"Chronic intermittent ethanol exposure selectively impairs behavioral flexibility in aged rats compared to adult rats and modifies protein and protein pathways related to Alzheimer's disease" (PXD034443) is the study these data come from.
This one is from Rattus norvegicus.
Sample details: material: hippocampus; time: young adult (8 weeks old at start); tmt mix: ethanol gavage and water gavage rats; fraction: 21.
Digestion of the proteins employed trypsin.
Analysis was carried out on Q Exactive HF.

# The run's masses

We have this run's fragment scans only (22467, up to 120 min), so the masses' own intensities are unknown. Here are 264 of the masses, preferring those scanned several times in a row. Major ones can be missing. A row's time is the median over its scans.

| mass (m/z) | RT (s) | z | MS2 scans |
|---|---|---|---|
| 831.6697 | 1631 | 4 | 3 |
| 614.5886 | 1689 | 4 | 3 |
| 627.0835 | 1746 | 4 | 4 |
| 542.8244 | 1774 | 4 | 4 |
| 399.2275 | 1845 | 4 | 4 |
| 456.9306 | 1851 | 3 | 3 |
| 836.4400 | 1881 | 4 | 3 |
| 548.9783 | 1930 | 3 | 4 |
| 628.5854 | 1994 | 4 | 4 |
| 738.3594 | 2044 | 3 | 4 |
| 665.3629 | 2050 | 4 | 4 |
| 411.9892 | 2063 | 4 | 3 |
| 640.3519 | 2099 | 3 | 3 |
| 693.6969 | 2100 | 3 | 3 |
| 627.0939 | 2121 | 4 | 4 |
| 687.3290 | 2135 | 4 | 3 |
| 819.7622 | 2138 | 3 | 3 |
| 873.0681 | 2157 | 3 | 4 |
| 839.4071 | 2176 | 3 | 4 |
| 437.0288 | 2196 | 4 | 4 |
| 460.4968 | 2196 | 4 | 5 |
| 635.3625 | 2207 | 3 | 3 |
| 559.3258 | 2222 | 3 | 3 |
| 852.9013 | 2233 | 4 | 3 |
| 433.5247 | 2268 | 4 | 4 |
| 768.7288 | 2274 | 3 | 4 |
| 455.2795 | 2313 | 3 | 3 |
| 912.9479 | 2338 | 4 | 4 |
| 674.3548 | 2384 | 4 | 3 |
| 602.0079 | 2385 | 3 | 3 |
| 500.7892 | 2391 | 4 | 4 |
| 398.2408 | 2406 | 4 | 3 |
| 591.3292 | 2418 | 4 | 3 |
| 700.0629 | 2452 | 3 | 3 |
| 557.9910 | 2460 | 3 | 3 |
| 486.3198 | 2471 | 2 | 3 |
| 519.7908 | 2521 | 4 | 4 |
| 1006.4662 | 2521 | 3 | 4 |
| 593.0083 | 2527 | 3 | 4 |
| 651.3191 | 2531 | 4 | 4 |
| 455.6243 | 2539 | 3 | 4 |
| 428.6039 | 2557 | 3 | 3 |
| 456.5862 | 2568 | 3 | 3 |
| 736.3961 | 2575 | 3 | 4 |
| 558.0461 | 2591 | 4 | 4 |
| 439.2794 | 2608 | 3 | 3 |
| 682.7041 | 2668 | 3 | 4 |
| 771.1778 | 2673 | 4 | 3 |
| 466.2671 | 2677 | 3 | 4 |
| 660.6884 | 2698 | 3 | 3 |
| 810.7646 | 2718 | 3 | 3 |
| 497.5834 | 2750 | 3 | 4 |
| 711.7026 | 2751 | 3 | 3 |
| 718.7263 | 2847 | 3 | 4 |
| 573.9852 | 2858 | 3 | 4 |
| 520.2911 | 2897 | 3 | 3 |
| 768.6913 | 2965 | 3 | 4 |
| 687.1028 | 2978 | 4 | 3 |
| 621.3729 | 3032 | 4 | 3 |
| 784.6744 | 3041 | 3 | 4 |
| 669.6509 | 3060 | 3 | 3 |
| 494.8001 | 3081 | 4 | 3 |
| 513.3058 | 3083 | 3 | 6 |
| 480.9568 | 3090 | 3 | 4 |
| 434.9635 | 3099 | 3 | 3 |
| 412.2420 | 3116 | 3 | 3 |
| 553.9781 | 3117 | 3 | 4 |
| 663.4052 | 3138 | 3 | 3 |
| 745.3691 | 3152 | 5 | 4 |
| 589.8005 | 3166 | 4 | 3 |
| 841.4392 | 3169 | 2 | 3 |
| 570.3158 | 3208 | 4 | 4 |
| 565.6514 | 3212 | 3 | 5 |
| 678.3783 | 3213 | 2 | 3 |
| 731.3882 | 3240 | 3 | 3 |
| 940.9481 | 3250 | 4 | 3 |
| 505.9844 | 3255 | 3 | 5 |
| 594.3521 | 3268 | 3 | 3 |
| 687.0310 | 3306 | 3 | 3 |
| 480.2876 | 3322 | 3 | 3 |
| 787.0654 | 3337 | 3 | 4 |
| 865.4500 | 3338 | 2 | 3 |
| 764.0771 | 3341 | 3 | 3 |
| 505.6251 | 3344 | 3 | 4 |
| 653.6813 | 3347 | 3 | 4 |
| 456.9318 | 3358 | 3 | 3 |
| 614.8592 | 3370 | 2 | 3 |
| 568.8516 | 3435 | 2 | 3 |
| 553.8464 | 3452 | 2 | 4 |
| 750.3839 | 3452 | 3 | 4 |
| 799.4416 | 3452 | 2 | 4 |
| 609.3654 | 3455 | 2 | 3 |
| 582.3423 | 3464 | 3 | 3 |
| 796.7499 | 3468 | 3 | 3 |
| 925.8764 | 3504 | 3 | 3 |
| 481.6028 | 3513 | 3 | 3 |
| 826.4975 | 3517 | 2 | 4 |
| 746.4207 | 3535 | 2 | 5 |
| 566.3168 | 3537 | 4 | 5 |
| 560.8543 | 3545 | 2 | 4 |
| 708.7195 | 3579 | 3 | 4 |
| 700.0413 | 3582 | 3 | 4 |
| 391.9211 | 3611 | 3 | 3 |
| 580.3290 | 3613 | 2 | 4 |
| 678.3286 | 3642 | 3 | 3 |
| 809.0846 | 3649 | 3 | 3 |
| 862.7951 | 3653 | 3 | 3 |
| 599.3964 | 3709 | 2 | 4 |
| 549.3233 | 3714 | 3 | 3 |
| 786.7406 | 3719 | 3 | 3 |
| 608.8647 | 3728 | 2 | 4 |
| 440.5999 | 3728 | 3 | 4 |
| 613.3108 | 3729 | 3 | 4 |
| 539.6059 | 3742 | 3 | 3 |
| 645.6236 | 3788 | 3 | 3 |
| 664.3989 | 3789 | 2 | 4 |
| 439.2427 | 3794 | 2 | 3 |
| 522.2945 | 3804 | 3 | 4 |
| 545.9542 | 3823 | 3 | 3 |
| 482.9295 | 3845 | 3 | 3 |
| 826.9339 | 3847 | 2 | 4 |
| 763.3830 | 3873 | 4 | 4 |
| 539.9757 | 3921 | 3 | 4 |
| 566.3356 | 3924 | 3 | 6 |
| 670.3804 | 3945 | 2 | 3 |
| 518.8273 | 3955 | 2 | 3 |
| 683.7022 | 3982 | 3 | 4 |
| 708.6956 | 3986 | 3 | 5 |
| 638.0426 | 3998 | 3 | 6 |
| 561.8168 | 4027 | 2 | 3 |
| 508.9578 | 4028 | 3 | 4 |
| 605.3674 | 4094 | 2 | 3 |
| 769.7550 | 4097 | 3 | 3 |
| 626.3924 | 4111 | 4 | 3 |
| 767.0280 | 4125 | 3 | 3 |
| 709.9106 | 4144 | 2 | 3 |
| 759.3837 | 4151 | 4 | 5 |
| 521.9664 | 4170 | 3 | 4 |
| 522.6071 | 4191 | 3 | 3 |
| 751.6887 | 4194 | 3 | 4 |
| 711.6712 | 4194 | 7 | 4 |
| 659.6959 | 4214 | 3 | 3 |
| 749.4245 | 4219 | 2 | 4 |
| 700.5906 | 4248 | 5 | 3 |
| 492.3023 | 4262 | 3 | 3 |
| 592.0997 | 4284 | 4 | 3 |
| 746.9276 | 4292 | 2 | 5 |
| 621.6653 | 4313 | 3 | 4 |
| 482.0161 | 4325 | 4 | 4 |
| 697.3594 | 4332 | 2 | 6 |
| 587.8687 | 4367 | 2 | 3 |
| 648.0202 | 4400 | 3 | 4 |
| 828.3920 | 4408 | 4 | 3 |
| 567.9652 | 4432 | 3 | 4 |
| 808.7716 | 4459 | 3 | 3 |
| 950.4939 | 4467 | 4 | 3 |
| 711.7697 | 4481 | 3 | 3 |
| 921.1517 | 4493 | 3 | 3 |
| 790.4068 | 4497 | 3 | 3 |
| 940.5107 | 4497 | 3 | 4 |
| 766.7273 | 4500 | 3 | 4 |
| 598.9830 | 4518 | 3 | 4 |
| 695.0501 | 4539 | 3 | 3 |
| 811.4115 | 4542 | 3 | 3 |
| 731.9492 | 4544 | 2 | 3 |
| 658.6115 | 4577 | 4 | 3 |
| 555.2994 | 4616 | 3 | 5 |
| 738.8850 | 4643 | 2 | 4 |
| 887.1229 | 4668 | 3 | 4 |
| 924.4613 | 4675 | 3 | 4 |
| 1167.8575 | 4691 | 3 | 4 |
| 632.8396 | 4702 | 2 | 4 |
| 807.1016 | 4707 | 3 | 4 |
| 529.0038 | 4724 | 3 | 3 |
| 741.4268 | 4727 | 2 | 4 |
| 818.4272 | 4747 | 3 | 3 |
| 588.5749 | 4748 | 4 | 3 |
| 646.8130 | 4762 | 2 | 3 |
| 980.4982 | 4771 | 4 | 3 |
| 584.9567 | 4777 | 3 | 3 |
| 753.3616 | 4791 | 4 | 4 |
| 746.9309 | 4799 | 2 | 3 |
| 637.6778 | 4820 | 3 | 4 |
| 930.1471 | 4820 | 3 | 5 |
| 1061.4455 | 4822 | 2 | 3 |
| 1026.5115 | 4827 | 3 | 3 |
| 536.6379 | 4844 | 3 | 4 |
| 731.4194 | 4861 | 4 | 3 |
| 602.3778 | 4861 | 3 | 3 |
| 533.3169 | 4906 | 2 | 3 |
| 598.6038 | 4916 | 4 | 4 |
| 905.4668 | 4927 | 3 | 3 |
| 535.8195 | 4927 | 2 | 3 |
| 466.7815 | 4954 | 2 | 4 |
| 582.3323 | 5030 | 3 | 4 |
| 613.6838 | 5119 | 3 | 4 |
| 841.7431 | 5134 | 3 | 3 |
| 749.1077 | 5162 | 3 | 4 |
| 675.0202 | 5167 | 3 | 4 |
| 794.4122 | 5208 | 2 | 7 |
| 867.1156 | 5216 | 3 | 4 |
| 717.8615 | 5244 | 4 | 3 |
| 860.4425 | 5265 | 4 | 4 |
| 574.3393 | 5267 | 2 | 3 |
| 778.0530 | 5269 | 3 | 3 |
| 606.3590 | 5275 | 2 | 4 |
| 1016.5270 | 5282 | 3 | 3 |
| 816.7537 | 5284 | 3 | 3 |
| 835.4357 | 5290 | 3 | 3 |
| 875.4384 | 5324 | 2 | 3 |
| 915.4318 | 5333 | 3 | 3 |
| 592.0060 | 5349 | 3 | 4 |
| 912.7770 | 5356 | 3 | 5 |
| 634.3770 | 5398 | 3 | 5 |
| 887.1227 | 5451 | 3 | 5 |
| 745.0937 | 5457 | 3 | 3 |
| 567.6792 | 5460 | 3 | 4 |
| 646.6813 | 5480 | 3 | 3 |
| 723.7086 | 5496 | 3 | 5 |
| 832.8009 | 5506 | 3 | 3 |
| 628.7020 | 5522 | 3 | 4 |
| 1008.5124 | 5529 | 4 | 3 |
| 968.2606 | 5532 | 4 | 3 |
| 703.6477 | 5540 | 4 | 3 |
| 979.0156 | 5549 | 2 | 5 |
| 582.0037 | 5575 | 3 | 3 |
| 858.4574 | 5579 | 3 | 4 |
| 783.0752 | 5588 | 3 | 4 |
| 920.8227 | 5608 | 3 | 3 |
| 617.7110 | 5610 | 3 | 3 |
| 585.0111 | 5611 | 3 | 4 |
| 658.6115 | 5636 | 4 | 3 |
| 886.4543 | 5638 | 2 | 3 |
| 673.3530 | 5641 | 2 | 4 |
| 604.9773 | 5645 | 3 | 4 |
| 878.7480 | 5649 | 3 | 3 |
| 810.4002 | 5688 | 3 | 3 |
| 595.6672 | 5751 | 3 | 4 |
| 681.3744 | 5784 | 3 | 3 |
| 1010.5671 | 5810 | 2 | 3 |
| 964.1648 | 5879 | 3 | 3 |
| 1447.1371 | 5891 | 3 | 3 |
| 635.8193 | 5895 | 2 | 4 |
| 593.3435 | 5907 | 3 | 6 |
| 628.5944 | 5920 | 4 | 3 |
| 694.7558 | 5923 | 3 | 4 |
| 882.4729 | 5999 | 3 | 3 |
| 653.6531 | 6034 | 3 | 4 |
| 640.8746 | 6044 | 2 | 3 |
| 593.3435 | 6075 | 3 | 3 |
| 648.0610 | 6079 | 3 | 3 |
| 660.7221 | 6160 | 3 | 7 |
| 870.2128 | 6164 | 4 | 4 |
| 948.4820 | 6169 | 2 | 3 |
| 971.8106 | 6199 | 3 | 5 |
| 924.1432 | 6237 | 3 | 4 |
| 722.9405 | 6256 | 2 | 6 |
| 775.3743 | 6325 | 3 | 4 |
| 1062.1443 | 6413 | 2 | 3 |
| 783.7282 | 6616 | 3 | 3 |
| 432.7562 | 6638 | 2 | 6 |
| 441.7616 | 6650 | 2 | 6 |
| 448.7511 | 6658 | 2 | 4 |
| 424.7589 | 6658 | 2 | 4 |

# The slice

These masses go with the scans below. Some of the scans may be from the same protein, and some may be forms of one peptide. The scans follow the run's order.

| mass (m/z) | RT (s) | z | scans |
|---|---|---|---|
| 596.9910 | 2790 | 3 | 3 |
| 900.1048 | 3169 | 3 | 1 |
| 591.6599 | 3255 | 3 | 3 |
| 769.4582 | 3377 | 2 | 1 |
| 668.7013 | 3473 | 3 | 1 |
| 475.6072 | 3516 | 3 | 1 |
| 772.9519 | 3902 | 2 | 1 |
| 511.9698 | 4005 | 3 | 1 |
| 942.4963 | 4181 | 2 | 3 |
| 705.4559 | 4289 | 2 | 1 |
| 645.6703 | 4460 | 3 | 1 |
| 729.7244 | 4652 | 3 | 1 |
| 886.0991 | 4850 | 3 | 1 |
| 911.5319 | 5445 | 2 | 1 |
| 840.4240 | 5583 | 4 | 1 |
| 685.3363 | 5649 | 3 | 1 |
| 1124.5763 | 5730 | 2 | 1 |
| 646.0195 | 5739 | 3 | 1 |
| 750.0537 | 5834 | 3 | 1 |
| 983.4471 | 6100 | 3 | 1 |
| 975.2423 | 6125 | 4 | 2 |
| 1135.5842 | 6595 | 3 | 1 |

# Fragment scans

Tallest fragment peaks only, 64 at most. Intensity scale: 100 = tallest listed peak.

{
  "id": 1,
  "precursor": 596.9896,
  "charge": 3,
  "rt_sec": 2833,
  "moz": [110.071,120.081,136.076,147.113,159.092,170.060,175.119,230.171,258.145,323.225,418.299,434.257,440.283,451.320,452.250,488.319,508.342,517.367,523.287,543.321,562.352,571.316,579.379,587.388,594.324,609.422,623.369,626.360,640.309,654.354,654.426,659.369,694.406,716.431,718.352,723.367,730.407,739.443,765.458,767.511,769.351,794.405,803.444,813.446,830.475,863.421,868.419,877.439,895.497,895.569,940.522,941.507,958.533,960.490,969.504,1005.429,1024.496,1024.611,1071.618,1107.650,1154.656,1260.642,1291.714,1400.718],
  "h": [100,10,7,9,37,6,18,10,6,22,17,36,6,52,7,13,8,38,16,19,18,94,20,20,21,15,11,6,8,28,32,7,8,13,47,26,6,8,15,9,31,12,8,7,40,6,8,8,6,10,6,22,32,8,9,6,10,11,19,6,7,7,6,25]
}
Candidate: [TMTpro]-EHM[Oxidation]IQNEVSILR (75%)
What each peak is: 110.071 = imm H | 175.119 = y1 | 434.257 = b1 | 488.319 = y4 | 543.321 = a2 | 571.316 = b2 | 587.388 = y5 | 654.354 = b3-CH4SO | 716.431 = y6 | 718.352 = b3 | 813.446 = y7-NH3 | 830.475 = y7 | 895.497 = b5-CH4SO | 940.522 = y8-H2O | 941.507 = y8-NH3 | 958.533 = y8 | 1071.618 = y9 | 1154.656 = y10-CH4SO | 1291.714 = y11-CH4SO

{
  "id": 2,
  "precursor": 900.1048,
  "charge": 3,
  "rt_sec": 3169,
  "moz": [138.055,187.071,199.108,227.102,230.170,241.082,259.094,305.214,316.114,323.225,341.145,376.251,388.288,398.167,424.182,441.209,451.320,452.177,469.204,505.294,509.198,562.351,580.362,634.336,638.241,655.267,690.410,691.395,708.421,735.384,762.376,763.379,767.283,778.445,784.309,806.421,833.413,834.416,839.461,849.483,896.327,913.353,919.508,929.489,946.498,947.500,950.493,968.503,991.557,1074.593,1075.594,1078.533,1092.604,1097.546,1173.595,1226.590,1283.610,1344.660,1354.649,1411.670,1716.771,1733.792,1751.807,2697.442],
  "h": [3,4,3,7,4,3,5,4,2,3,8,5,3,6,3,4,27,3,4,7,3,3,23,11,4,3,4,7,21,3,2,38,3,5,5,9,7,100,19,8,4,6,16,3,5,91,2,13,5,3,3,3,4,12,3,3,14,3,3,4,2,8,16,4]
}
Candidate: [TMTpro]-AEEEAIPENGAGEEEMQEK[TMTpro] (99%)
What each peak is: 187.071 = int GE | 199.108 = int PE-CO | 227.102 = int PE | 241.082 = int EE-H2O | 259.094 = int EE | 305.214 = whole tag | 316.114 = int GEE | 341.145 = int PEN | 376.251 = b1 | 398.167 = int PENG | 451.320 = y1 | 469.204 = int PENGA | 505.294 = b2 | 562.351 = y2-H2O | 580.362 = y2 | 634.336 = b3 | 690.410 = y3-H2O | 691.395 = y3-NH3 | 708.421 = y3 | 735.384 = a4 | 763.379 = b4 | 806.421 = a5 | 834.416 = b5 | 839.461 = y4 | 919.508 = a6 | 929.489 = b6-H2O | 947.500 = b6 | 950.493 = y5-H2O | 968.503 = y5 | 1097.546 = y6 | 1173.595 = b8 | 1226.590 = y7 | 1283.610 = y8 | 1344.660 = b10 | 1354.649 = y9 | 1411.670 = y10 | 1733.792 = y13-H2O | 1751.807 = y13

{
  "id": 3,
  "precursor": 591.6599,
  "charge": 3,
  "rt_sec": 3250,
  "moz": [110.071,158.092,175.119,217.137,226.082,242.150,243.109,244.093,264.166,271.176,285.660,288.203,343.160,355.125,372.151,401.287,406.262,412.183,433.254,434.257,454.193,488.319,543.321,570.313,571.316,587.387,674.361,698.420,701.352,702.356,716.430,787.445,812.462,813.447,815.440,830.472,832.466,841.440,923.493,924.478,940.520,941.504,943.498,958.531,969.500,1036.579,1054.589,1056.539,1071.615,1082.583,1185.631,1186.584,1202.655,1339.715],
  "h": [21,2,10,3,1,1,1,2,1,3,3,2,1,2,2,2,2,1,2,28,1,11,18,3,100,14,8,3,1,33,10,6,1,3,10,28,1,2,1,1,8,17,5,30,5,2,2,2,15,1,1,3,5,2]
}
Candidate: [TMTpro]-EHMIQNEVSILR (99%)
What each peak is: 110.071 = imm H | 158.092 = y1-NH3 | 175.119 = y1 | 226.082 = int NE-H2O | 242.150 = int IQ | 243.109 = int QN | 244.093 = int NE | 271.176 = y2-NH3 | 288.203 = y2 | 343.160 = int NEV | 372.151 = int QNE | 401.287 = y3 | 406.262 = a1 | 434.257 = b1 | 488.319 = y4 | 543.321 = a2 | 571.316 = b2 | 587.387 = y5 | 674.361 = a3 | 698.420 = y6-H2O | 702.356 = b3 | 716.430 = y6 | 787.445 = a4 | 812.462 = y7-H2O | 813.447 = y7-NH3 | 815.440 = b4 | 830.472 = y7 | 940.520 = y8-H2O | 941.504 = y8-NH3 | 943.498 = b5 | 958.531 = y8 | 1054.589 = y9-NH3 | 1071.615 = y9 | 1185.631 = y10-NH3 | 1186.584 = b7 | 1202.655 = y10 | 1339.715 = y11

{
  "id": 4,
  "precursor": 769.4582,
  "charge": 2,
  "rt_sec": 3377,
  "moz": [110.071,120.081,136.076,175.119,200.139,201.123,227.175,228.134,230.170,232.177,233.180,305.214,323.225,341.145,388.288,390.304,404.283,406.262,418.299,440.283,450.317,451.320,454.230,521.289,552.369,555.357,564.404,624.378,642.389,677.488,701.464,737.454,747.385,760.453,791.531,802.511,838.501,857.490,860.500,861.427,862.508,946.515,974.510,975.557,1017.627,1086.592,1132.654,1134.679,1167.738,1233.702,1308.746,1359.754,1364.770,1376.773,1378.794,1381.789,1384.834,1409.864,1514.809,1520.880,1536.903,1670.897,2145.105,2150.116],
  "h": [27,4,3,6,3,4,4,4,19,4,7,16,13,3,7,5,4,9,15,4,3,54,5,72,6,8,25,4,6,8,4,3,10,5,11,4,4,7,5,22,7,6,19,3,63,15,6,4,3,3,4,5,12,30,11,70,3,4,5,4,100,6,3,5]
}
Candidate: [TMTpro]-TDPENIIK[TMTpro] (99%)
What each peak is: 305.214 = whole tag | 341.145 = int PEN | 406.262 = b1 | 451.320 = y1 | 454.230 = int PENI | 521.289 = b2 | 564.404 = y2 | 677.488 = y3 | 747.385 = b4 | 760.453 = precursor-H2O++ | 791.531 = y4 | 861.427 = b5 | 946.515 = a6 | 974.510 = b6 | 1017.627 = y6 | 1132.654 = y7

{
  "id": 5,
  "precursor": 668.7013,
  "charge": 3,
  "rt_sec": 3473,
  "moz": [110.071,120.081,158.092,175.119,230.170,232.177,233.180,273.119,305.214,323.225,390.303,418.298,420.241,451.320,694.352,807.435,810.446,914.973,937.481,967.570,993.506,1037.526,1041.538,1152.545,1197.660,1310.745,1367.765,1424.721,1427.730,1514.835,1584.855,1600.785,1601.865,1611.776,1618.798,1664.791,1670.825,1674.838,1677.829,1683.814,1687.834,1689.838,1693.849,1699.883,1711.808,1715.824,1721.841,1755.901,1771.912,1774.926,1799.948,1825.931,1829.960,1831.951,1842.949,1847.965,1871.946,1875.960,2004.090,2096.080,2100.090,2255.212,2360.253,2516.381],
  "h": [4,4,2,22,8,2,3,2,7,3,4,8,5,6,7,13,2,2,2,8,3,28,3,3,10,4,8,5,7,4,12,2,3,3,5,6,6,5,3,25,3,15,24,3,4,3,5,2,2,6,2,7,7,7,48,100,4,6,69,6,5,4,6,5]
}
Candidate: [TMTpro]-DK[TMTpro]DTEIGFSLDR (99%)
What each peak is: 120.081 = imm F | 158.092 = y1-NH3 | 175.119 = y1 | 273.119 = y2-NH3 | 305.214 = whole tag | 420.241 = b1 | 694.352 = y6 | 807.435 = y7 | 967.570 = b3 | 1037.526 = y9 | 1152.545 = y10 | 1197.660 = b5 | 1310.745 = b6 | 1367.765 = b7 | 1514.835 = b8 | 1584.855 = y11 | 1601.865 = b9 | 2004.090 = precursor

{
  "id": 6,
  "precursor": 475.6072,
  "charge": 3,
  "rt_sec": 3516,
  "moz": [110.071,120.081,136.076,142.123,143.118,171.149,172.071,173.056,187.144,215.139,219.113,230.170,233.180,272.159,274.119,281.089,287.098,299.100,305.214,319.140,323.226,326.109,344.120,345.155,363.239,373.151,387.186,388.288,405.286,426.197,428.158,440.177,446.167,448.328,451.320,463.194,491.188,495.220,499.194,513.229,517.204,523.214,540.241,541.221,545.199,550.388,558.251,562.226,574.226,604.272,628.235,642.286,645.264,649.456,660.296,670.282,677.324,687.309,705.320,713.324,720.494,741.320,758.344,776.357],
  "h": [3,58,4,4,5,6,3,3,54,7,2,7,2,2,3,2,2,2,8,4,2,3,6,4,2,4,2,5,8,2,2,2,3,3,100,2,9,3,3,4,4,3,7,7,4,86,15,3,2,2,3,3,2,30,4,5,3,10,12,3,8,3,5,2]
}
Candidate: TIGDGNFAVVK[TMTpro] (99%)
What each peak is: 120.081 = imm F | 172.071 = int GN | 173.056 = int GD | 187.144 = a2 | 215.139 = b2 | 219.113 = int FA | 272.159 = b3 | 287.098 = int DGN | 305.214 = whole tag | 319.140 = int GNF | 344.120 = int GDGN | 387.186 = b4 | 426.197 = b5-H2O | 451.320 = y1 | 540.241 = b6-H2O | 541.221 = b6-NH3 | 550.388 = y2 | 558.251 = b6 | 649.456 = y3 | 677.324 = a7 | 687.309 = b7-H2O | 705.320 = b7 | 720.494 = y4 | 758.344 = b8-H2O | 776.357 = b8

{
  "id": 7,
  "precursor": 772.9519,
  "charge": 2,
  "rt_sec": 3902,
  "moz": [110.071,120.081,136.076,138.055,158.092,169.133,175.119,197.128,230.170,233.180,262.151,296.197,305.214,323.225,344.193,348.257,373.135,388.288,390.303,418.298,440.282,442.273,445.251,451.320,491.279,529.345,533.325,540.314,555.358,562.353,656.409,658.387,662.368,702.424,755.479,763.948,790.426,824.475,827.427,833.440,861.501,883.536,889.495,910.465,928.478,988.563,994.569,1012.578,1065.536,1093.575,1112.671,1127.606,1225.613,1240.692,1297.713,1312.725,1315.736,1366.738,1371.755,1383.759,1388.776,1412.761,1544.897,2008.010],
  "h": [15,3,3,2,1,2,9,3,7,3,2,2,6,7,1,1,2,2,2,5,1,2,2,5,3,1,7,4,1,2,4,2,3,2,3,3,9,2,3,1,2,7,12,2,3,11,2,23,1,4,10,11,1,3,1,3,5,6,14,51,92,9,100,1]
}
Candidate: [TMTpro]-LDEQVVPVVSR (99%)
What each peak is: 158.092 = y1-NH3 | 175.119 = y1 | 262.151 = y2 | 296.197 = int VVP | 305.214 = whole tag | 344.193 = y3-NH3 | 373.135 = int DEQ | 390.303 = a1 | 418.298 = b1 | 442.273 = y8++ | 533.325 = b2 | 540.314 = y5-NH3 | 656.409 = y6 | 662.368 = b3 | 755.479 = y7 | 763.948 = precursor-H2O++ | 790.426 = b4 | 861.501 = a5 | 883.536 = y8 | 889.495 = b5 | 988.563 = b6 | 994.569 = y9-H2O | 1012.578 = y9 | 1127.606 = y10 | 1544.897 = precursor

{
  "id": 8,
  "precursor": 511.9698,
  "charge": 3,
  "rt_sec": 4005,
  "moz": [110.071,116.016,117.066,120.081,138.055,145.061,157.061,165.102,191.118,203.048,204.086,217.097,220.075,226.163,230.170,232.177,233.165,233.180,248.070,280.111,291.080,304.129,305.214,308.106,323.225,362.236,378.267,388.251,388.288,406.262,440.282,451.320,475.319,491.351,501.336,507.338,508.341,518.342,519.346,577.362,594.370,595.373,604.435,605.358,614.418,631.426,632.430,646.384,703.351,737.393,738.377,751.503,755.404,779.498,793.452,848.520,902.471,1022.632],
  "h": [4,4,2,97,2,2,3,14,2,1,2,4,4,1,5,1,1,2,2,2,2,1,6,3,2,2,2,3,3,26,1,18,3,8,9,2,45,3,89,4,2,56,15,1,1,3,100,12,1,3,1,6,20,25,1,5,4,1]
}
Candidate: [TMTpro]-TLIFC[Carbamidomethyl]SGK[TMTpro] (99%)
What each peak is: 117.066 = int SG-CO | 120.081 = imm F | 145.061 = int SG | 220.075 = int C[Carbamidomethyl]S-CO | 226.163 = y1++ | 248.070 = int C[Carbamidomethyl]S | 280.111 = int FC[Carbamidomethyl]-CO | 305.214 = whole tag | 308.106 = int FC[Carbamidomethyl] | 378.267 = a1 | 406.262 = b1 | 451.320 = y1 | 491.351 = a2 | 501.336 = b2-H2O | 508.341 = y2 | 519.346 = b2 | 577.362 = y3-H2O | 595.373 = y3 | 604.435 = a3 | 614.418 = b3-H2O | 632.430 = b3 | 737.393 = y4-H2O | 738.377 = y4-NH3 | 751.503 = a4 | 755.404 = y4 | 779.498 = b4 | 902.471 = y5

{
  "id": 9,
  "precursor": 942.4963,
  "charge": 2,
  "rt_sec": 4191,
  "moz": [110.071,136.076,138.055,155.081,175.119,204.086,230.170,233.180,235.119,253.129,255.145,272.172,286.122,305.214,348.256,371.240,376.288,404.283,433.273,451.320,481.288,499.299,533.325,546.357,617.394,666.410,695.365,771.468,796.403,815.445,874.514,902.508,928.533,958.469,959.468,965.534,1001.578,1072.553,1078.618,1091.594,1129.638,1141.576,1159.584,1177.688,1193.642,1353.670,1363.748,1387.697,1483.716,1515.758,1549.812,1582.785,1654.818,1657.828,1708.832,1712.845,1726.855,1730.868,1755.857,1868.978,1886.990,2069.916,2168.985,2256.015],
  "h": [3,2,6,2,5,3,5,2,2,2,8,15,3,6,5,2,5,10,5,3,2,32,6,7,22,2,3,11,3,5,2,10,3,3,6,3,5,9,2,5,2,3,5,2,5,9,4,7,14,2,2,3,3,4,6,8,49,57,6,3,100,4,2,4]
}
Candidate: [TMTpro]-VEC[Carbamidomethyl]TYISIDQVPR (99%)
What each peak is: 136.076 = imm Y | 175.119 = y1 | 255.145 = y2-NH3 | 272.172 = y2 | 305.214 = whole tag | 371.240 = y3 | 376.288 = a1 | 404.283 = b1 | 481.288 = y4-H2O | 499.299 = y4 | 533.325 = b2

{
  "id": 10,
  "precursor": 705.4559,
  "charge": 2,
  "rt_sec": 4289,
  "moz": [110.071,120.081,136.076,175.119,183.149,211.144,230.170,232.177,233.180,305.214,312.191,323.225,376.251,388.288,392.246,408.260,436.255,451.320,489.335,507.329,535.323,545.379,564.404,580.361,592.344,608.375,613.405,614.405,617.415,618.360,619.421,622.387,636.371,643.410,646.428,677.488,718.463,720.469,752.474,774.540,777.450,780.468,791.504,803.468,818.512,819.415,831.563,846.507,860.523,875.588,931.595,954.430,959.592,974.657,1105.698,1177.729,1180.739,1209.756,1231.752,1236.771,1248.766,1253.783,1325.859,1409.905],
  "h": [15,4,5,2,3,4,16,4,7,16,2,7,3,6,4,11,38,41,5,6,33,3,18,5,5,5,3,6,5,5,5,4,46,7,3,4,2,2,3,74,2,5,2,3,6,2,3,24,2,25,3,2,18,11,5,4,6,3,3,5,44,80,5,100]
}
Candidate: [TMTpro]-MVTPLIK[TMTpro] (99%)
What each peak is: 183.149 = int PL-CO | 211.144 = int PL | 305.214 = whole tag | 312.191 = int TPL | 408.260 = a1 | 436.255 = b1 | 451.320 = y1 | 507.329 = a2 | 535.323 = b2 | 564.404 = y2 | 608.375 = a3 | 618.360 = b3-H2O | 636.371 = b3 | 677.488 = y3 | 774.540 = y4 | 818.512 = a5 | 846.507 = b5 | 875.588 = y5 | 931.595 = a6 | 959.592 = b6 | 974.657 = y6 | 1409.905 = precursor

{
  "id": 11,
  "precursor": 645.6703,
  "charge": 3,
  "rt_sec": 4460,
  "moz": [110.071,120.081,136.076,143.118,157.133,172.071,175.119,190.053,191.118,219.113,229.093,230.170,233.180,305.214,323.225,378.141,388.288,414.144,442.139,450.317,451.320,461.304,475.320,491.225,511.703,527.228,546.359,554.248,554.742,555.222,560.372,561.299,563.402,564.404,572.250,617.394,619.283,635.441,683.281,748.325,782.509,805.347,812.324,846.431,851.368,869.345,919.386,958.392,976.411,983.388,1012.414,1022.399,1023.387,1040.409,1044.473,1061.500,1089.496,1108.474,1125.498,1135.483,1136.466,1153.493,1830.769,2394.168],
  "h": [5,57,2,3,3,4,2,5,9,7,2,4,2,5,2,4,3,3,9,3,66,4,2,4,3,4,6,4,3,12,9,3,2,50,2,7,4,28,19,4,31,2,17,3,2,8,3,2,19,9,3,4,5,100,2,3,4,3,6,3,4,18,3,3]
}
Candidate: [Acetyl]-M[Oxidation]DHLQEGNGIFALK[TMTpro] (99%)
What each peak is: 110.071 = imm H | 120.081 = imm F | 172.071 = int GN | 190.053 = b1 | 191.118 = int FA-CO | 219.113 = int FA | 229.093 = int GNG | 305.214 = whole tag | 378.141 = b3-CH4SO | 414.144 = a3 | 442.139 = b3 | 451.320 = y1 | 491.225 = b4-CH4SO | 511.703 = b9-H2O++ | 527.228 = a4 | 555.222 = b4 | 564.404 = y2 | 619.283 = b5-CH4SO | 635.441 = y3 | 683.281 = b5 | 748.325 = b6-CH4SO | 782.509 = y4 | 805.347 = b7-CH4SO | 812.324 = b6 | 869.345 = b7 | 919.386 = b8-CH4SO | 976.411 = b9-CH4SO | 983.388 = b8 | 1012.414 = a9 | 1022.399 = b9-H2O | 1023.387 = b9-NH3 | 1040.409 = b9 | 1089.496 = b10-CH4SO | 1125.498 = a10 | 1135.483 = b10-H2O | 1136.466 = b10-NH3 | 1153.493 = b10

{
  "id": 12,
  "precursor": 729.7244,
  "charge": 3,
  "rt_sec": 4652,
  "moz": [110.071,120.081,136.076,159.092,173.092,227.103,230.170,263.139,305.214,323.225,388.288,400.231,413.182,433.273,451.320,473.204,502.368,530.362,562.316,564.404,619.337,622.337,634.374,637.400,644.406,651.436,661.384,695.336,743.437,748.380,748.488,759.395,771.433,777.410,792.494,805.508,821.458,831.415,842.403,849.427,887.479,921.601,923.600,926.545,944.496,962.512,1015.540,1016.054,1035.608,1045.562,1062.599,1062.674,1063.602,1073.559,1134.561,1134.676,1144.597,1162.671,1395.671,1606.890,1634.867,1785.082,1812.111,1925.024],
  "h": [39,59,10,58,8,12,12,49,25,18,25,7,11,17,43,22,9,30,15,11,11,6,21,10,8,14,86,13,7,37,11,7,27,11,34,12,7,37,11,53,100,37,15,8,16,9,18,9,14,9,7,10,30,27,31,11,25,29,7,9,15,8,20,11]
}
Candidate: [TMTpro]-QEGETIGDFNPK[TMTpro]PF (99%)
What each peak is: 120.081 = imm F | 263.139 = y2 | 305.214 = whole tag | 433.273 = b1 | 562.316 = b2 | 619.337 = b3 | 644.406 = int NPK[TMTpro] | 748.380 = b4 | 792.494 = y4 | 831.415 = b5-H2O | 849.427 = b5 | 944.496 = b6-H2O | 962.512 = b6 | 1134.561 = b8 | 1395.671 = b10 | 1925.024 = b12

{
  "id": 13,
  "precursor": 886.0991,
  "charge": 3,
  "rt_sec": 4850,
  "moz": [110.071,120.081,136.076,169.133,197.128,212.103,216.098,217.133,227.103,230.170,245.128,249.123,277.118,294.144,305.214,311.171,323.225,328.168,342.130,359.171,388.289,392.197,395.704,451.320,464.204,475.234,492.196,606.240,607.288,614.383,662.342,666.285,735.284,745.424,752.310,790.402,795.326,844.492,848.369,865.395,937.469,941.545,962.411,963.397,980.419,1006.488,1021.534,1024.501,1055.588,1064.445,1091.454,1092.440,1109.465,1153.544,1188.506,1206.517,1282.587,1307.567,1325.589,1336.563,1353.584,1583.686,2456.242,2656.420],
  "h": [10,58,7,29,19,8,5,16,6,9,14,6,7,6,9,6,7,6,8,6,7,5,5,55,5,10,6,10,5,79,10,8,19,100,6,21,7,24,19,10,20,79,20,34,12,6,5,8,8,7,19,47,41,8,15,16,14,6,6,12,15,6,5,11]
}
Candidate: QWGHNELDEPFFTNPVMYK[TMTpro] (99%)
What each peak is: 110.071 = imm H | 120.081 = imm F | 136.076 = imm Y | 169.133 = int PV-CO | 197.128 = int PV | 212.103 = int NP | 216.098 = int TN | 217.133 = int PF-CO | 227.103 = int EP | 245.128 = int PF | 249.123 = int FT | 305.214 = whole tag | 311.171 = int NPV | 328.168 = int PVM | 342.130 = int DEP | 392.197 = int PFF | 451.320 = y1 | 492.196 = b4-NH3 | 606.240 = b5-NH3 | 607.288 = int PFFTN | 614.383 = y2 | 735.284 = b6-NH3 | 745.424 = y3 | 752.310 = b6 | 844.492 = y4 | 848.369 = b7-NH3 | 865.395 = b7 | 941.545 = y5 | 962.411 = b8-H2O | 963.397 = b8-NH3 | 980.419 = b8 | 1055.588 = y6 | 1091.454 = b9-H2O | 1092.440 = b9-NH3 | 1109.465 = b9 | 1188.506 = b10-H2O | 1206.517 = b10 | 1325.589 = a11 | 1336.563 = b11-NH3 | 1353.584 = b11 | 1583.686 = b13-H2O

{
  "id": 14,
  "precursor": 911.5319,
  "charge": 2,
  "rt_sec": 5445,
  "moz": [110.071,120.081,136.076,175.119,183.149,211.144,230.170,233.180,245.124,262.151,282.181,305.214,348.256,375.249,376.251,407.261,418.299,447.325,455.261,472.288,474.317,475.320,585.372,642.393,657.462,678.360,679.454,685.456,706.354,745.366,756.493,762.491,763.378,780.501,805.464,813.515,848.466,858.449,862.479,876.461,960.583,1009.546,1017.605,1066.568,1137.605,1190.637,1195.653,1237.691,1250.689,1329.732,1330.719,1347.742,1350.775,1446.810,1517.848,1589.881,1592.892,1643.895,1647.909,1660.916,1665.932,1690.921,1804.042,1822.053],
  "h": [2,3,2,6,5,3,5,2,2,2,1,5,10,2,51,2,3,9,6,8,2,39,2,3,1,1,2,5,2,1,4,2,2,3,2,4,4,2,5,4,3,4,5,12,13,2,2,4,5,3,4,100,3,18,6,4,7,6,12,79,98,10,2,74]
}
Candidate: [TMTpro]-AVPLAGFGYGLPISR (99%)
What each peak is: 120.081 = imm F | 136.076 = imm Y | 175.119 = y1 | 183.149 = int PL-CO | 211.144 = int PL | 245.124 = y2-NH3 | 262.151 = y2 | 282.181 = int PLA | 305.214 = whole tag | 348.256 = a1 | 376.251 = b1 | 447.325 = a2 | 455.261 = y4-NH3 | 472.288 = y4 | 475.320 = b2 | 585.372 = y5 | 642.393 = y6 | 657.462 = a4 | 685.456 = b4 | 756.493 = b5 | 805.464 = y7 | 813.515 = b6 | 862.479 = y8 | 960.583 = b7 | 1009.546 = y9 | 1017.605 = b8 | 1066.568 = y10 | 1137.605 = y11 | 1237.691 = b10 | 1250.689 = y12 | 1329.732 = y13-H2O | 1330.719 = y13-NH3 | 1347.742 = y13 | 1350.775 = b11 | 1446.810 = y14 | 1822.053 = precursor

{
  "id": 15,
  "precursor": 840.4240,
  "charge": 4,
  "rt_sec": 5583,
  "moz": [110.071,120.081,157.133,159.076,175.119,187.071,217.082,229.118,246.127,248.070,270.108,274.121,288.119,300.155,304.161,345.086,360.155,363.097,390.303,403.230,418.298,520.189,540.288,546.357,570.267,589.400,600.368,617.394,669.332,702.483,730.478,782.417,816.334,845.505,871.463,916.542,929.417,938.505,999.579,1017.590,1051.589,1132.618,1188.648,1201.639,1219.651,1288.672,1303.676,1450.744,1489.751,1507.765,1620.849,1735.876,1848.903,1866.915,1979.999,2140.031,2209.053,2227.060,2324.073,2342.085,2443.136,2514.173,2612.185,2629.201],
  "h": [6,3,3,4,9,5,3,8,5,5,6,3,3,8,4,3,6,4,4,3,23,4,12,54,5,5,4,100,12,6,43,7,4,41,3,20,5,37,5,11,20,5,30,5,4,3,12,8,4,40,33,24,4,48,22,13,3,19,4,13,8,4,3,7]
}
Candidate: [TMTpro]-IQAIDATDSC[Carbamidomethyl]IMDIGFDHLVGLEHVER (99%)
What each peak is: 110.071 = imm H | 120.081 = imm F | 159.076 = int DA-CO | 175.119 = y1 | 187.071 = int DA | 217.082 = int TD | 229.118 = int ID | 246.127 = int C[Carbamidomethyl]I-CO | 248.070 = int SC[Carbamidomethyl] | 270.108 = int DAT-H2O | 274.121 = int C[Carbamidomethyl]I | 288.119 = int DAT | 300.155 = int AID | 304.161 = y2 | 345.086 = int DSC[Carbamidomethyl]-H2O | 363.097 = int DSC[Carbamidomethyl] | 390.303 = a1 | 403.230 = y3 | 418.298 = b1 | 520.189 = int C[Carbamidomethyl]IMD | 540.288 = y4 | 546.357 = b2 | 589.400 = a3 | 600.368 = b3-NH3 | 617.394 = b3 | 669.332 = y5 | 702.483 = a4 | 730.478 = b4 | 782.417 = y6 | 845.505 = b5 | 916.542 = b6 | 938.505 = y8 | 999.579 = b7-H2O | 1017.590 = b7 | 1051.589 = y9 | 1132.618 = b8 | 1188.648 = y10 | 1201.639 = b9-H2O | 1219.651 = b9 | 1303.676 = y11 | 1450.744 = y12 | 1489.751 = y13-H2O | 1507.765 = y13 | 1620.849 = y14 | 1735.876 = y15 | 1848.903 = y16-H2O | 1866.915 = y16 | 1979.999 = y17 | 2140.031 = y18 | 2209.053 = y19-H2O | 2227.060 = y19 | 2324.073 = y20-H2O | 2342.085 = y20 | 2443.136 = y21 | 2514.173 = y22 | 2612.185 = y23-NH3 | 2629.201 = y23

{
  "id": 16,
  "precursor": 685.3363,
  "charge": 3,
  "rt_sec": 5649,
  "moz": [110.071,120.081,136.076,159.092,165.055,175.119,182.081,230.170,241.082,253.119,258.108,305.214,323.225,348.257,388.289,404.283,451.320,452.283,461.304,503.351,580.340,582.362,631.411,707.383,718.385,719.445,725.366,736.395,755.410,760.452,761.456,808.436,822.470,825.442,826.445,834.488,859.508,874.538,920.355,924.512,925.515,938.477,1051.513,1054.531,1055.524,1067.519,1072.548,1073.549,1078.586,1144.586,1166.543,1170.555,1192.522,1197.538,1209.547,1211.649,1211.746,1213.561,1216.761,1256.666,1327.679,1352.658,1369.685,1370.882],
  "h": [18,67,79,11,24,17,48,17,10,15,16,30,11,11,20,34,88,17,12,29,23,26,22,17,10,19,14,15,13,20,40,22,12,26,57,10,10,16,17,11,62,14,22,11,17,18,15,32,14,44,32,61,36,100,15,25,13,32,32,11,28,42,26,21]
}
Candidate: not identified

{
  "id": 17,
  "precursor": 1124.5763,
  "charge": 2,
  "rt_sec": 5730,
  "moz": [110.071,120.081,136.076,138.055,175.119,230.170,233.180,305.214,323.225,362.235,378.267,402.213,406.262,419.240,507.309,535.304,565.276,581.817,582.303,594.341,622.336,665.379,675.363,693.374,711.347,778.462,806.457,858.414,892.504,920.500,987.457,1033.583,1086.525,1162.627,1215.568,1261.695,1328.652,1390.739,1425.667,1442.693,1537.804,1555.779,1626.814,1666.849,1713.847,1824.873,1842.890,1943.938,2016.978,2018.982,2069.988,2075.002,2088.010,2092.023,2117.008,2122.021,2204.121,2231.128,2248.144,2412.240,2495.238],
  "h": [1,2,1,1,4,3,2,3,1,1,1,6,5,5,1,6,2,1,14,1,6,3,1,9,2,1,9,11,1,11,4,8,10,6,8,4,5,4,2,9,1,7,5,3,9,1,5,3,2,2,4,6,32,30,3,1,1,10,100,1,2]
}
Candidate: [TMTpro]-TESALNIEVEFEYPFR (99%)
What each peak is: 120.081 = imm F | 136.076 = imm Y | 175.119 = y1 | 305.214 = whole tag | 378.267 = a1 | 402.213 = y3-NH3 | 406.262 = b1 | 419.240 = y3 | 507.309 = a2 | 535.304 = b2 | 565.276 = y4-NH3 | 582.303 = y4 | 594.341 = a3 | 622.336 = b3 | 665.379 = a4 | 675.363 = b4-H2O | 693.374 = b4 | 711.347 = y5 | 778.462 = a5 | 806.457 = b5 | 858.414 = y6 | 892.504 = a6 | 920.500 = b6 | 987.457 = y7 | 1033.583 = b7 | 1086.525 = y8 | 1162.627 = b8 | 1215.568 = y9 | 1261.695 = b9 | 1328.652 = y10 | 1390.739 = b10 | 1425.667 = y11-NH3 | 1442.693 = y11 | 1537.804 = b11 | 1555.779 = y12 | 1626.814 = y13 | 1666.849 = b12 | 1713.847 = y14 | 1824.873 = y15-H2O | 1842.890 = y15 | 2248.144 = precursor

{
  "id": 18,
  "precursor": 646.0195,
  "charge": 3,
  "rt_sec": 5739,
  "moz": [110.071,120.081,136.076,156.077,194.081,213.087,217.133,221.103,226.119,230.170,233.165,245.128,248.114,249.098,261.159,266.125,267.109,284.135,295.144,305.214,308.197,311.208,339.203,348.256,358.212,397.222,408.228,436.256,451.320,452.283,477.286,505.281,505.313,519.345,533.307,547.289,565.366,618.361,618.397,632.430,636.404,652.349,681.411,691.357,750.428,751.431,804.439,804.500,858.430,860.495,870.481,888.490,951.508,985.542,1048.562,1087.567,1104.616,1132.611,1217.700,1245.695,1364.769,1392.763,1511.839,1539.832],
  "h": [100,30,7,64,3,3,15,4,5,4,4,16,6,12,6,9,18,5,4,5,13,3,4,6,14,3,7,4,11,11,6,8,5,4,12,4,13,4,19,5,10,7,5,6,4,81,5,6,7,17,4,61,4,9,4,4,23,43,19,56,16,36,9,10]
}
Candidate: [TMTpro]-FLADHPFLFFIQH (99%)
What each peak is: 110.071 = imm H | 120.081 = imm F | 156.077 = y1 | 217.133 = int PF-CO | 233.165 = int FL-CO | 245.128 = int PF | 261.159 = int FL | 266.125 = y2-H2O | 267.109 = y2-NH3 | 284.135 = y2 | 295.144 = int FF | 305.214 = whole tag | 358.212 = int PFL | 397.222 = y3 | 408.228 = int FLF | 452.283 = b1 | 505.281 = int PFLF | 565.366 = b2 | 618.397 = b3-H2O | 636.404 = b3 | 652.349 = int PFLFF | 691.357 = y5 | 751.431 = b4 | 804.439 = y6 | 860.495 = a5 | 870.481 = b5-H2O | 888.490 = b5 | 951.508 = y7 | 985.542 = b6 | 1048.562 = y8 | 1104.616 = a7 | 1132.611 = b7 | 1217.700 = a8 | 1245.695 = b8 | 1364.769 = a9 | 1392.763 = b9 | 1511.839 = a10 | 1539.832 = b10

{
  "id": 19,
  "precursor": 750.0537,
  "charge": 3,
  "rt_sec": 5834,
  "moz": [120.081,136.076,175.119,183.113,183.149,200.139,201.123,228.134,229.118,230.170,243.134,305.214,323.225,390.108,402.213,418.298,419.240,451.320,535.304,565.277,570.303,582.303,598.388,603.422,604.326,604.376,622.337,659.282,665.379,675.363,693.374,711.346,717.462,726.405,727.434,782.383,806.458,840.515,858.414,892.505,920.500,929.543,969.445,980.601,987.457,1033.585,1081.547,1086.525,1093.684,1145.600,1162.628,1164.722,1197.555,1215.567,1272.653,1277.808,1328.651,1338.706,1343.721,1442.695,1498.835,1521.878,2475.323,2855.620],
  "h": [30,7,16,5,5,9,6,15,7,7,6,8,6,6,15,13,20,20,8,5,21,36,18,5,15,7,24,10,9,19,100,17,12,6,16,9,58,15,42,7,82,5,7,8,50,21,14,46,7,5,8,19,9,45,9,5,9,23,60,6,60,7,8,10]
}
Same neutral mass as scan 17, in a different charge state, but 2 min later. Shared peaks include that scan's y4, y5, y6, y7, y8, y9, y10 and y11.
Candidate: [TMTpro]-TESALNIEVEFEYPFR (99%)
What each peak is: 120.081 = imm F | 136.076 = imm Y | 175.119 = y1 | 200.139 = int LN-CO | 201.123 = int EV-CO | 228.134 = int LN | 229.118 = int EV | 243.134 = int IE | 305.214 = whole tag | 402.213 = y3-NH3 | 419.240 = y3 | 535.304 = b2 | 565.277 = y4-NH3 | 582.303 = y4 | 604.326 = b3-H2O | 622.337 = b3 | 665.379 = a4 | 675.363 = b4-H2O | 693.374 = b4 | 711.346 = y5 | 806.458 = b5 | 858.414 = y6 | 892.505 = a6 | 920.500 = b6 | 969.445 = y7-H2O | 987.457 = y7 | 1033.585 = b7 | 1086.525 = y8 | 1145.600 = b8-NH3 | 1162.628 = b8 | 1197.555 = y9-H2O | 1215.567 = y9 | 1328.651 = y10 | 1442.695 = y11
Likely also present: [TMTpro]-IWIPDTFFR (2+), giving 570.303 = y4 | 604.376 = b2 | 717.462 = b3 | 782.383 = y6 | 929.543 = b5 | 1081.547 = y8

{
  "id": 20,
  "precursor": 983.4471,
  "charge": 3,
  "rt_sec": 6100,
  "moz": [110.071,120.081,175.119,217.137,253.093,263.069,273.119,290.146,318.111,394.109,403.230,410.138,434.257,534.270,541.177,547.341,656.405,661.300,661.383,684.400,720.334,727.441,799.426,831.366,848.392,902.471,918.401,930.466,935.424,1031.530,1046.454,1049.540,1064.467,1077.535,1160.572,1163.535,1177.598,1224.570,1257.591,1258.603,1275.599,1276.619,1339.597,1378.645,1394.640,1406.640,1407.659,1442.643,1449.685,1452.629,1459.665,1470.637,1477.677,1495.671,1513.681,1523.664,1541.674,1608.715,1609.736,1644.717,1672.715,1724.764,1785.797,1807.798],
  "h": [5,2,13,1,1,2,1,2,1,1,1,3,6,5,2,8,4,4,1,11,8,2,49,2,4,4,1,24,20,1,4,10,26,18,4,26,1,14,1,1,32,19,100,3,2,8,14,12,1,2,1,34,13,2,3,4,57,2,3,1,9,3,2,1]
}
Candidate: [TMTpro]-ELHDMFM[Oxidation]DMAMLVESQGEMIDR (98%)
What each peak is: 110.071 = imm H | 120.081 = imm F | 175.119 = y1 | 253.093 = int HD | 263.069 = int M[Oxidation]D | 273.119 = y2-NH3 | 290.146 = y2 | 318.111 = int DMA | 394.109 = int M[Oxidation]DM | 403.230 = y3 | 410.138 = int FM[Oxidation]D | 434.257 = b1 | 534.270 = y4 | 541.177 = int DMFM[Oxidation] | 547.341 = b2 | 656.405 = a3 | 661.300 = b8-H2O++ | 684.400 = b3 | 720.334 = y6 | 799.426 = b4 | 831.366 = y7-NH3 | 848.392 = y7 | 902.471 = a5 | 918.401 = y8-NH3 | 930.466 = b5 | 935.424 = y8 | 1046.454 = y9-H2O | 1049.540 = a6 | 1064.467 = y9 | 1077.535 = b6 | 1160.572 = b7-CH4SO | 1163.535 = y10 | 1224.570 = b7 | 1258.603 = y11-H2O | 1275.599 = b8-CH4SO | 1276.619 = y11 | 1339.597 = b8 | 1406.640 = b9-CH4SO | 1407.659 = y12 | 1442.643 = a9 | 1452.629 = b9-H2O | 1470.637 = b9 | 1477.677 = b10-CH4SO | 1513.681 = a10 | 1523.664 = b10-H2O | 1541.674 = b10 | 1608.715 = b11-CH4SO | 1609.736 = y14 | 1644.717 = a11 | 1672.715 = b11 | 1724.764 = y15 | 1785.797 = b12 | 1807.798 = y16-CH4SO

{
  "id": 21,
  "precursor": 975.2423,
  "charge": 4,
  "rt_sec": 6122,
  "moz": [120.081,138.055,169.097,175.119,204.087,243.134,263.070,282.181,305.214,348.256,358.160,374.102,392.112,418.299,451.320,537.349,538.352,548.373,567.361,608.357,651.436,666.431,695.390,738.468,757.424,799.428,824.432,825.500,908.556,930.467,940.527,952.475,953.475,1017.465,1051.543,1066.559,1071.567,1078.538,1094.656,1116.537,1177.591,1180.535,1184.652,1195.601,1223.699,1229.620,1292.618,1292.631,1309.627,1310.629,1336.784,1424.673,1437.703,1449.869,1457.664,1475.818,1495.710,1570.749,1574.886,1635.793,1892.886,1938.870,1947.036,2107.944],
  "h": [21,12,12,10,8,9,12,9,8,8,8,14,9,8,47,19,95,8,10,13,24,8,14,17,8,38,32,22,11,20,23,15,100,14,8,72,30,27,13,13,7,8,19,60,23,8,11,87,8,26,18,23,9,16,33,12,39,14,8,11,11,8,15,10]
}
Candidate: [TMTpro]-TTTSEELEDM[Oxidation]LESGNPAIFASGIIMDSSISK[TMTpro] (99%)
What each peak is: 120.081 = imm F | 169.097 = int PA | 243.134 = int EL | 263.070 = int DM[Oxidation] | 282.181 = int PAI | 305.214 = whole tag | 358.160 = int LED | 374.102 = int EDM[Oxidation]-H2O | 392.112 = int EDM[Oxidation] | 451.320 = y1 | 538.352 = y2 | 608.357 = b3 | 651.436 = y3 | 695.390 = b4 | 738.468 = y4 | 824.432 = b5 | 825.500 = y5 | 940.527 = y6 | 953.475 = b6 | 1066.559 = b7 | 1071.567 = y7 | 1177.591 = b8-H2O | 1184.652 = y8 | 1195.601 = b8 | 1292.618 = b9-H2O | 1310.629 = b9 | 1457.664 = b10 | 1570.749 = b11 | 1635.793 = b12-CH4SO

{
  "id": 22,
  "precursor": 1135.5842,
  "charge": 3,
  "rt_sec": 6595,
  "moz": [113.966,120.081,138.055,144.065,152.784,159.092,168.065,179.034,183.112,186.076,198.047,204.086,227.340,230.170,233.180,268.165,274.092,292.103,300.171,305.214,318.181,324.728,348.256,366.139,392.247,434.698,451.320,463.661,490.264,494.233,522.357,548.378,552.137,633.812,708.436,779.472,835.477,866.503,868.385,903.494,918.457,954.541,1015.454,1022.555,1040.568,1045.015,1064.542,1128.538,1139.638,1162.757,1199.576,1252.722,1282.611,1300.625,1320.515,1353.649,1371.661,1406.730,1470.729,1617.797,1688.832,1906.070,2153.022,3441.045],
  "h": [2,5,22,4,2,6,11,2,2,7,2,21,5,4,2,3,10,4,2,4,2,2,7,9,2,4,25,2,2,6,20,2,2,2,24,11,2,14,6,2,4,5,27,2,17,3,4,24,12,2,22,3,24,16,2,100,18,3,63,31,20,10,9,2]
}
Candidate: [TMTpro]-GPM[Oxidation]M[Oxidation]DFLATAVFAFMWLVSSSAWAK[TMTpro] (99%)
What each peak is: 120.081 = imm F | 159.092 = imm W | 300.171 = int WL | 305.214 = whole tag | 318.181 = int AVF | 451.320 = y1 | 522.357 = y2 | 708.436 = y3 | 779.472 = y4 | 866.503 = y5 | 868.385 = b5 | 1015.454 = b6 | 1022.555 = y7-H2O | 1040.568 = y7 | 1064.542 = b7-CH4SO | 1128.538 = b7 | 1139.638 = y8 | 1199.576 = b8 | 1252.722 = y9 | 1282.611 = b9-H2O | 1300.625 = b9 | 1353.649 = b10-H2O | 1371.661 = b10 | 1406.730 = b11-CH4SO | 1470.729 = b11 | 1617.797 = b12 | 1688.832 = b13 | 2153.022 = b16

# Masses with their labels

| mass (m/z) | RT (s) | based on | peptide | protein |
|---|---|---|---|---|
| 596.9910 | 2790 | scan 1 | [TMTpro]-EHM[Oxidation]IQNEVSILR (uncertain) | Dclk1, if the peptide is right |
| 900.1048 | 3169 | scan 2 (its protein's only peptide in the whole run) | [TMTpro]-AEEEAIPENGAGEEEMQEK[TMTpro] | Hecw1 (rests on one peptide) |
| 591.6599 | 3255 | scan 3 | [TMTpro]-EHMIQNEVSILR | Dclk1 |
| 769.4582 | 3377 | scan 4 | [TMTpro]-TDPENIIK[TMTpro] | Syp |
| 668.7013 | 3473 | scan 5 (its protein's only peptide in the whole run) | [TMTpro]-DK[TMTpro]DTEIGFSLDR | Gpr107 (rests on one peptide) |
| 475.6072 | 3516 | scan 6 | TIGDGNFAVVK[TMTpro] | Dclk1 |
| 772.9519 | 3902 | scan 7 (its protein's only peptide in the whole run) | [TMTpro]-LDEQVVPVVSR | Frmpd3 (rests on one peptide) |
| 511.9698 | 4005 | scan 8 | [TMTpro]-TLIFC[Carbamidomethyl]SGK[TMTpro] | Dhtkd1 |
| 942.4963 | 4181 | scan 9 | [TMTpro]-VEC[Carbamidomethyl]TYISIDQVPR | Scrn1 |
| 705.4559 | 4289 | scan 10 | [TMTpro]-MVTPLIK[TMTpro] | Pgs1 |
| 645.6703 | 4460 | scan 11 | [Acetyl]-M[Oxidation]DHLQEGNGIFALK[TMTpro] | Serpinb6a |
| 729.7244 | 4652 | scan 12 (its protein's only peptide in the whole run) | [TMTpro]-QEGETIGDFNPK[TMTpro]PF | Sergef (rests on one peptide) |
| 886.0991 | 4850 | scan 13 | QWGHNELDEPFFTNPVMYK[TMTpro] | Dhtkd1 |
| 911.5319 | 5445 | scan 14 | [TMTpro]-AVPLAGFGYGLPISR | Pdk1 |
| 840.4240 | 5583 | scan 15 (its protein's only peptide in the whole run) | [TMTpro]-IQAIDATDSC[Carbamidomethyl]IMDIGFDHLVGLEHVER | Dmac2l (rests on one peptide) |
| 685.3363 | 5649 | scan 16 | not assigned | - |
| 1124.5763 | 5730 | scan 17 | [TMTpro]-TESALNIEVEFEYPFR | Syp |
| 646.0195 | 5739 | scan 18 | [TMTpro]-FLADHPFLFFIQH | Serpinb6a |
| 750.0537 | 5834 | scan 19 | [TMTpro]-TESALNIEVEFEYPFR | Syp |
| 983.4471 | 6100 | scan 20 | [TMTpro]-ELHDMFM[Oxidation]DMAMLVESQGEMIDR | Stx1a |
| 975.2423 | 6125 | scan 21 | [TMTpro]-TTTSEELEDM[Oxidation]LESGNPAIFASGIIMDSSISK[TMTpro] | Stx1a |
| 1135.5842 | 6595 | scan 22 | [TMTpro]-GPM[Oxidation]M[Oxidation]DFLATAVFAFMWLVSSSAWAK[TMTpro] | Syp |

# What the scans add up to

- Scans 3 and 6: 2 peptides of Serine/threonine-protein kinase DCLK1 (Dclk1, A0A8I5ZWQ8). These scans cover residues 411-421 and 446-457 of its 756 residues. Scan 1 may belong here too.
- Scans 4, 17, 19 and 22: 3 peptides of Synaptophysin (Syp, P07825). These scans cover residues 55-70, 133-157 and 166-173 of its 307 residues.
- Scans 8 and 13: 2 peptides of 2-oxoadipate dehydrogenase complex component E1 (Dhtkd1, Q4KLP0). These scans cover residues 432-450 and 804-811 of its 920 residues.
- Scans 11 and 18: 2 peptides of Serpin B6 (Serpinb6a, A0ABK0LM84). These scans cover residues 65-78 and 416-428 of its 443 residues.
- Scans 20 and 21: 2 peptides of Syntaxin-1A (Stx1a, P32851). These scans cover residues 159-189 and 211-232 of its 288 residues.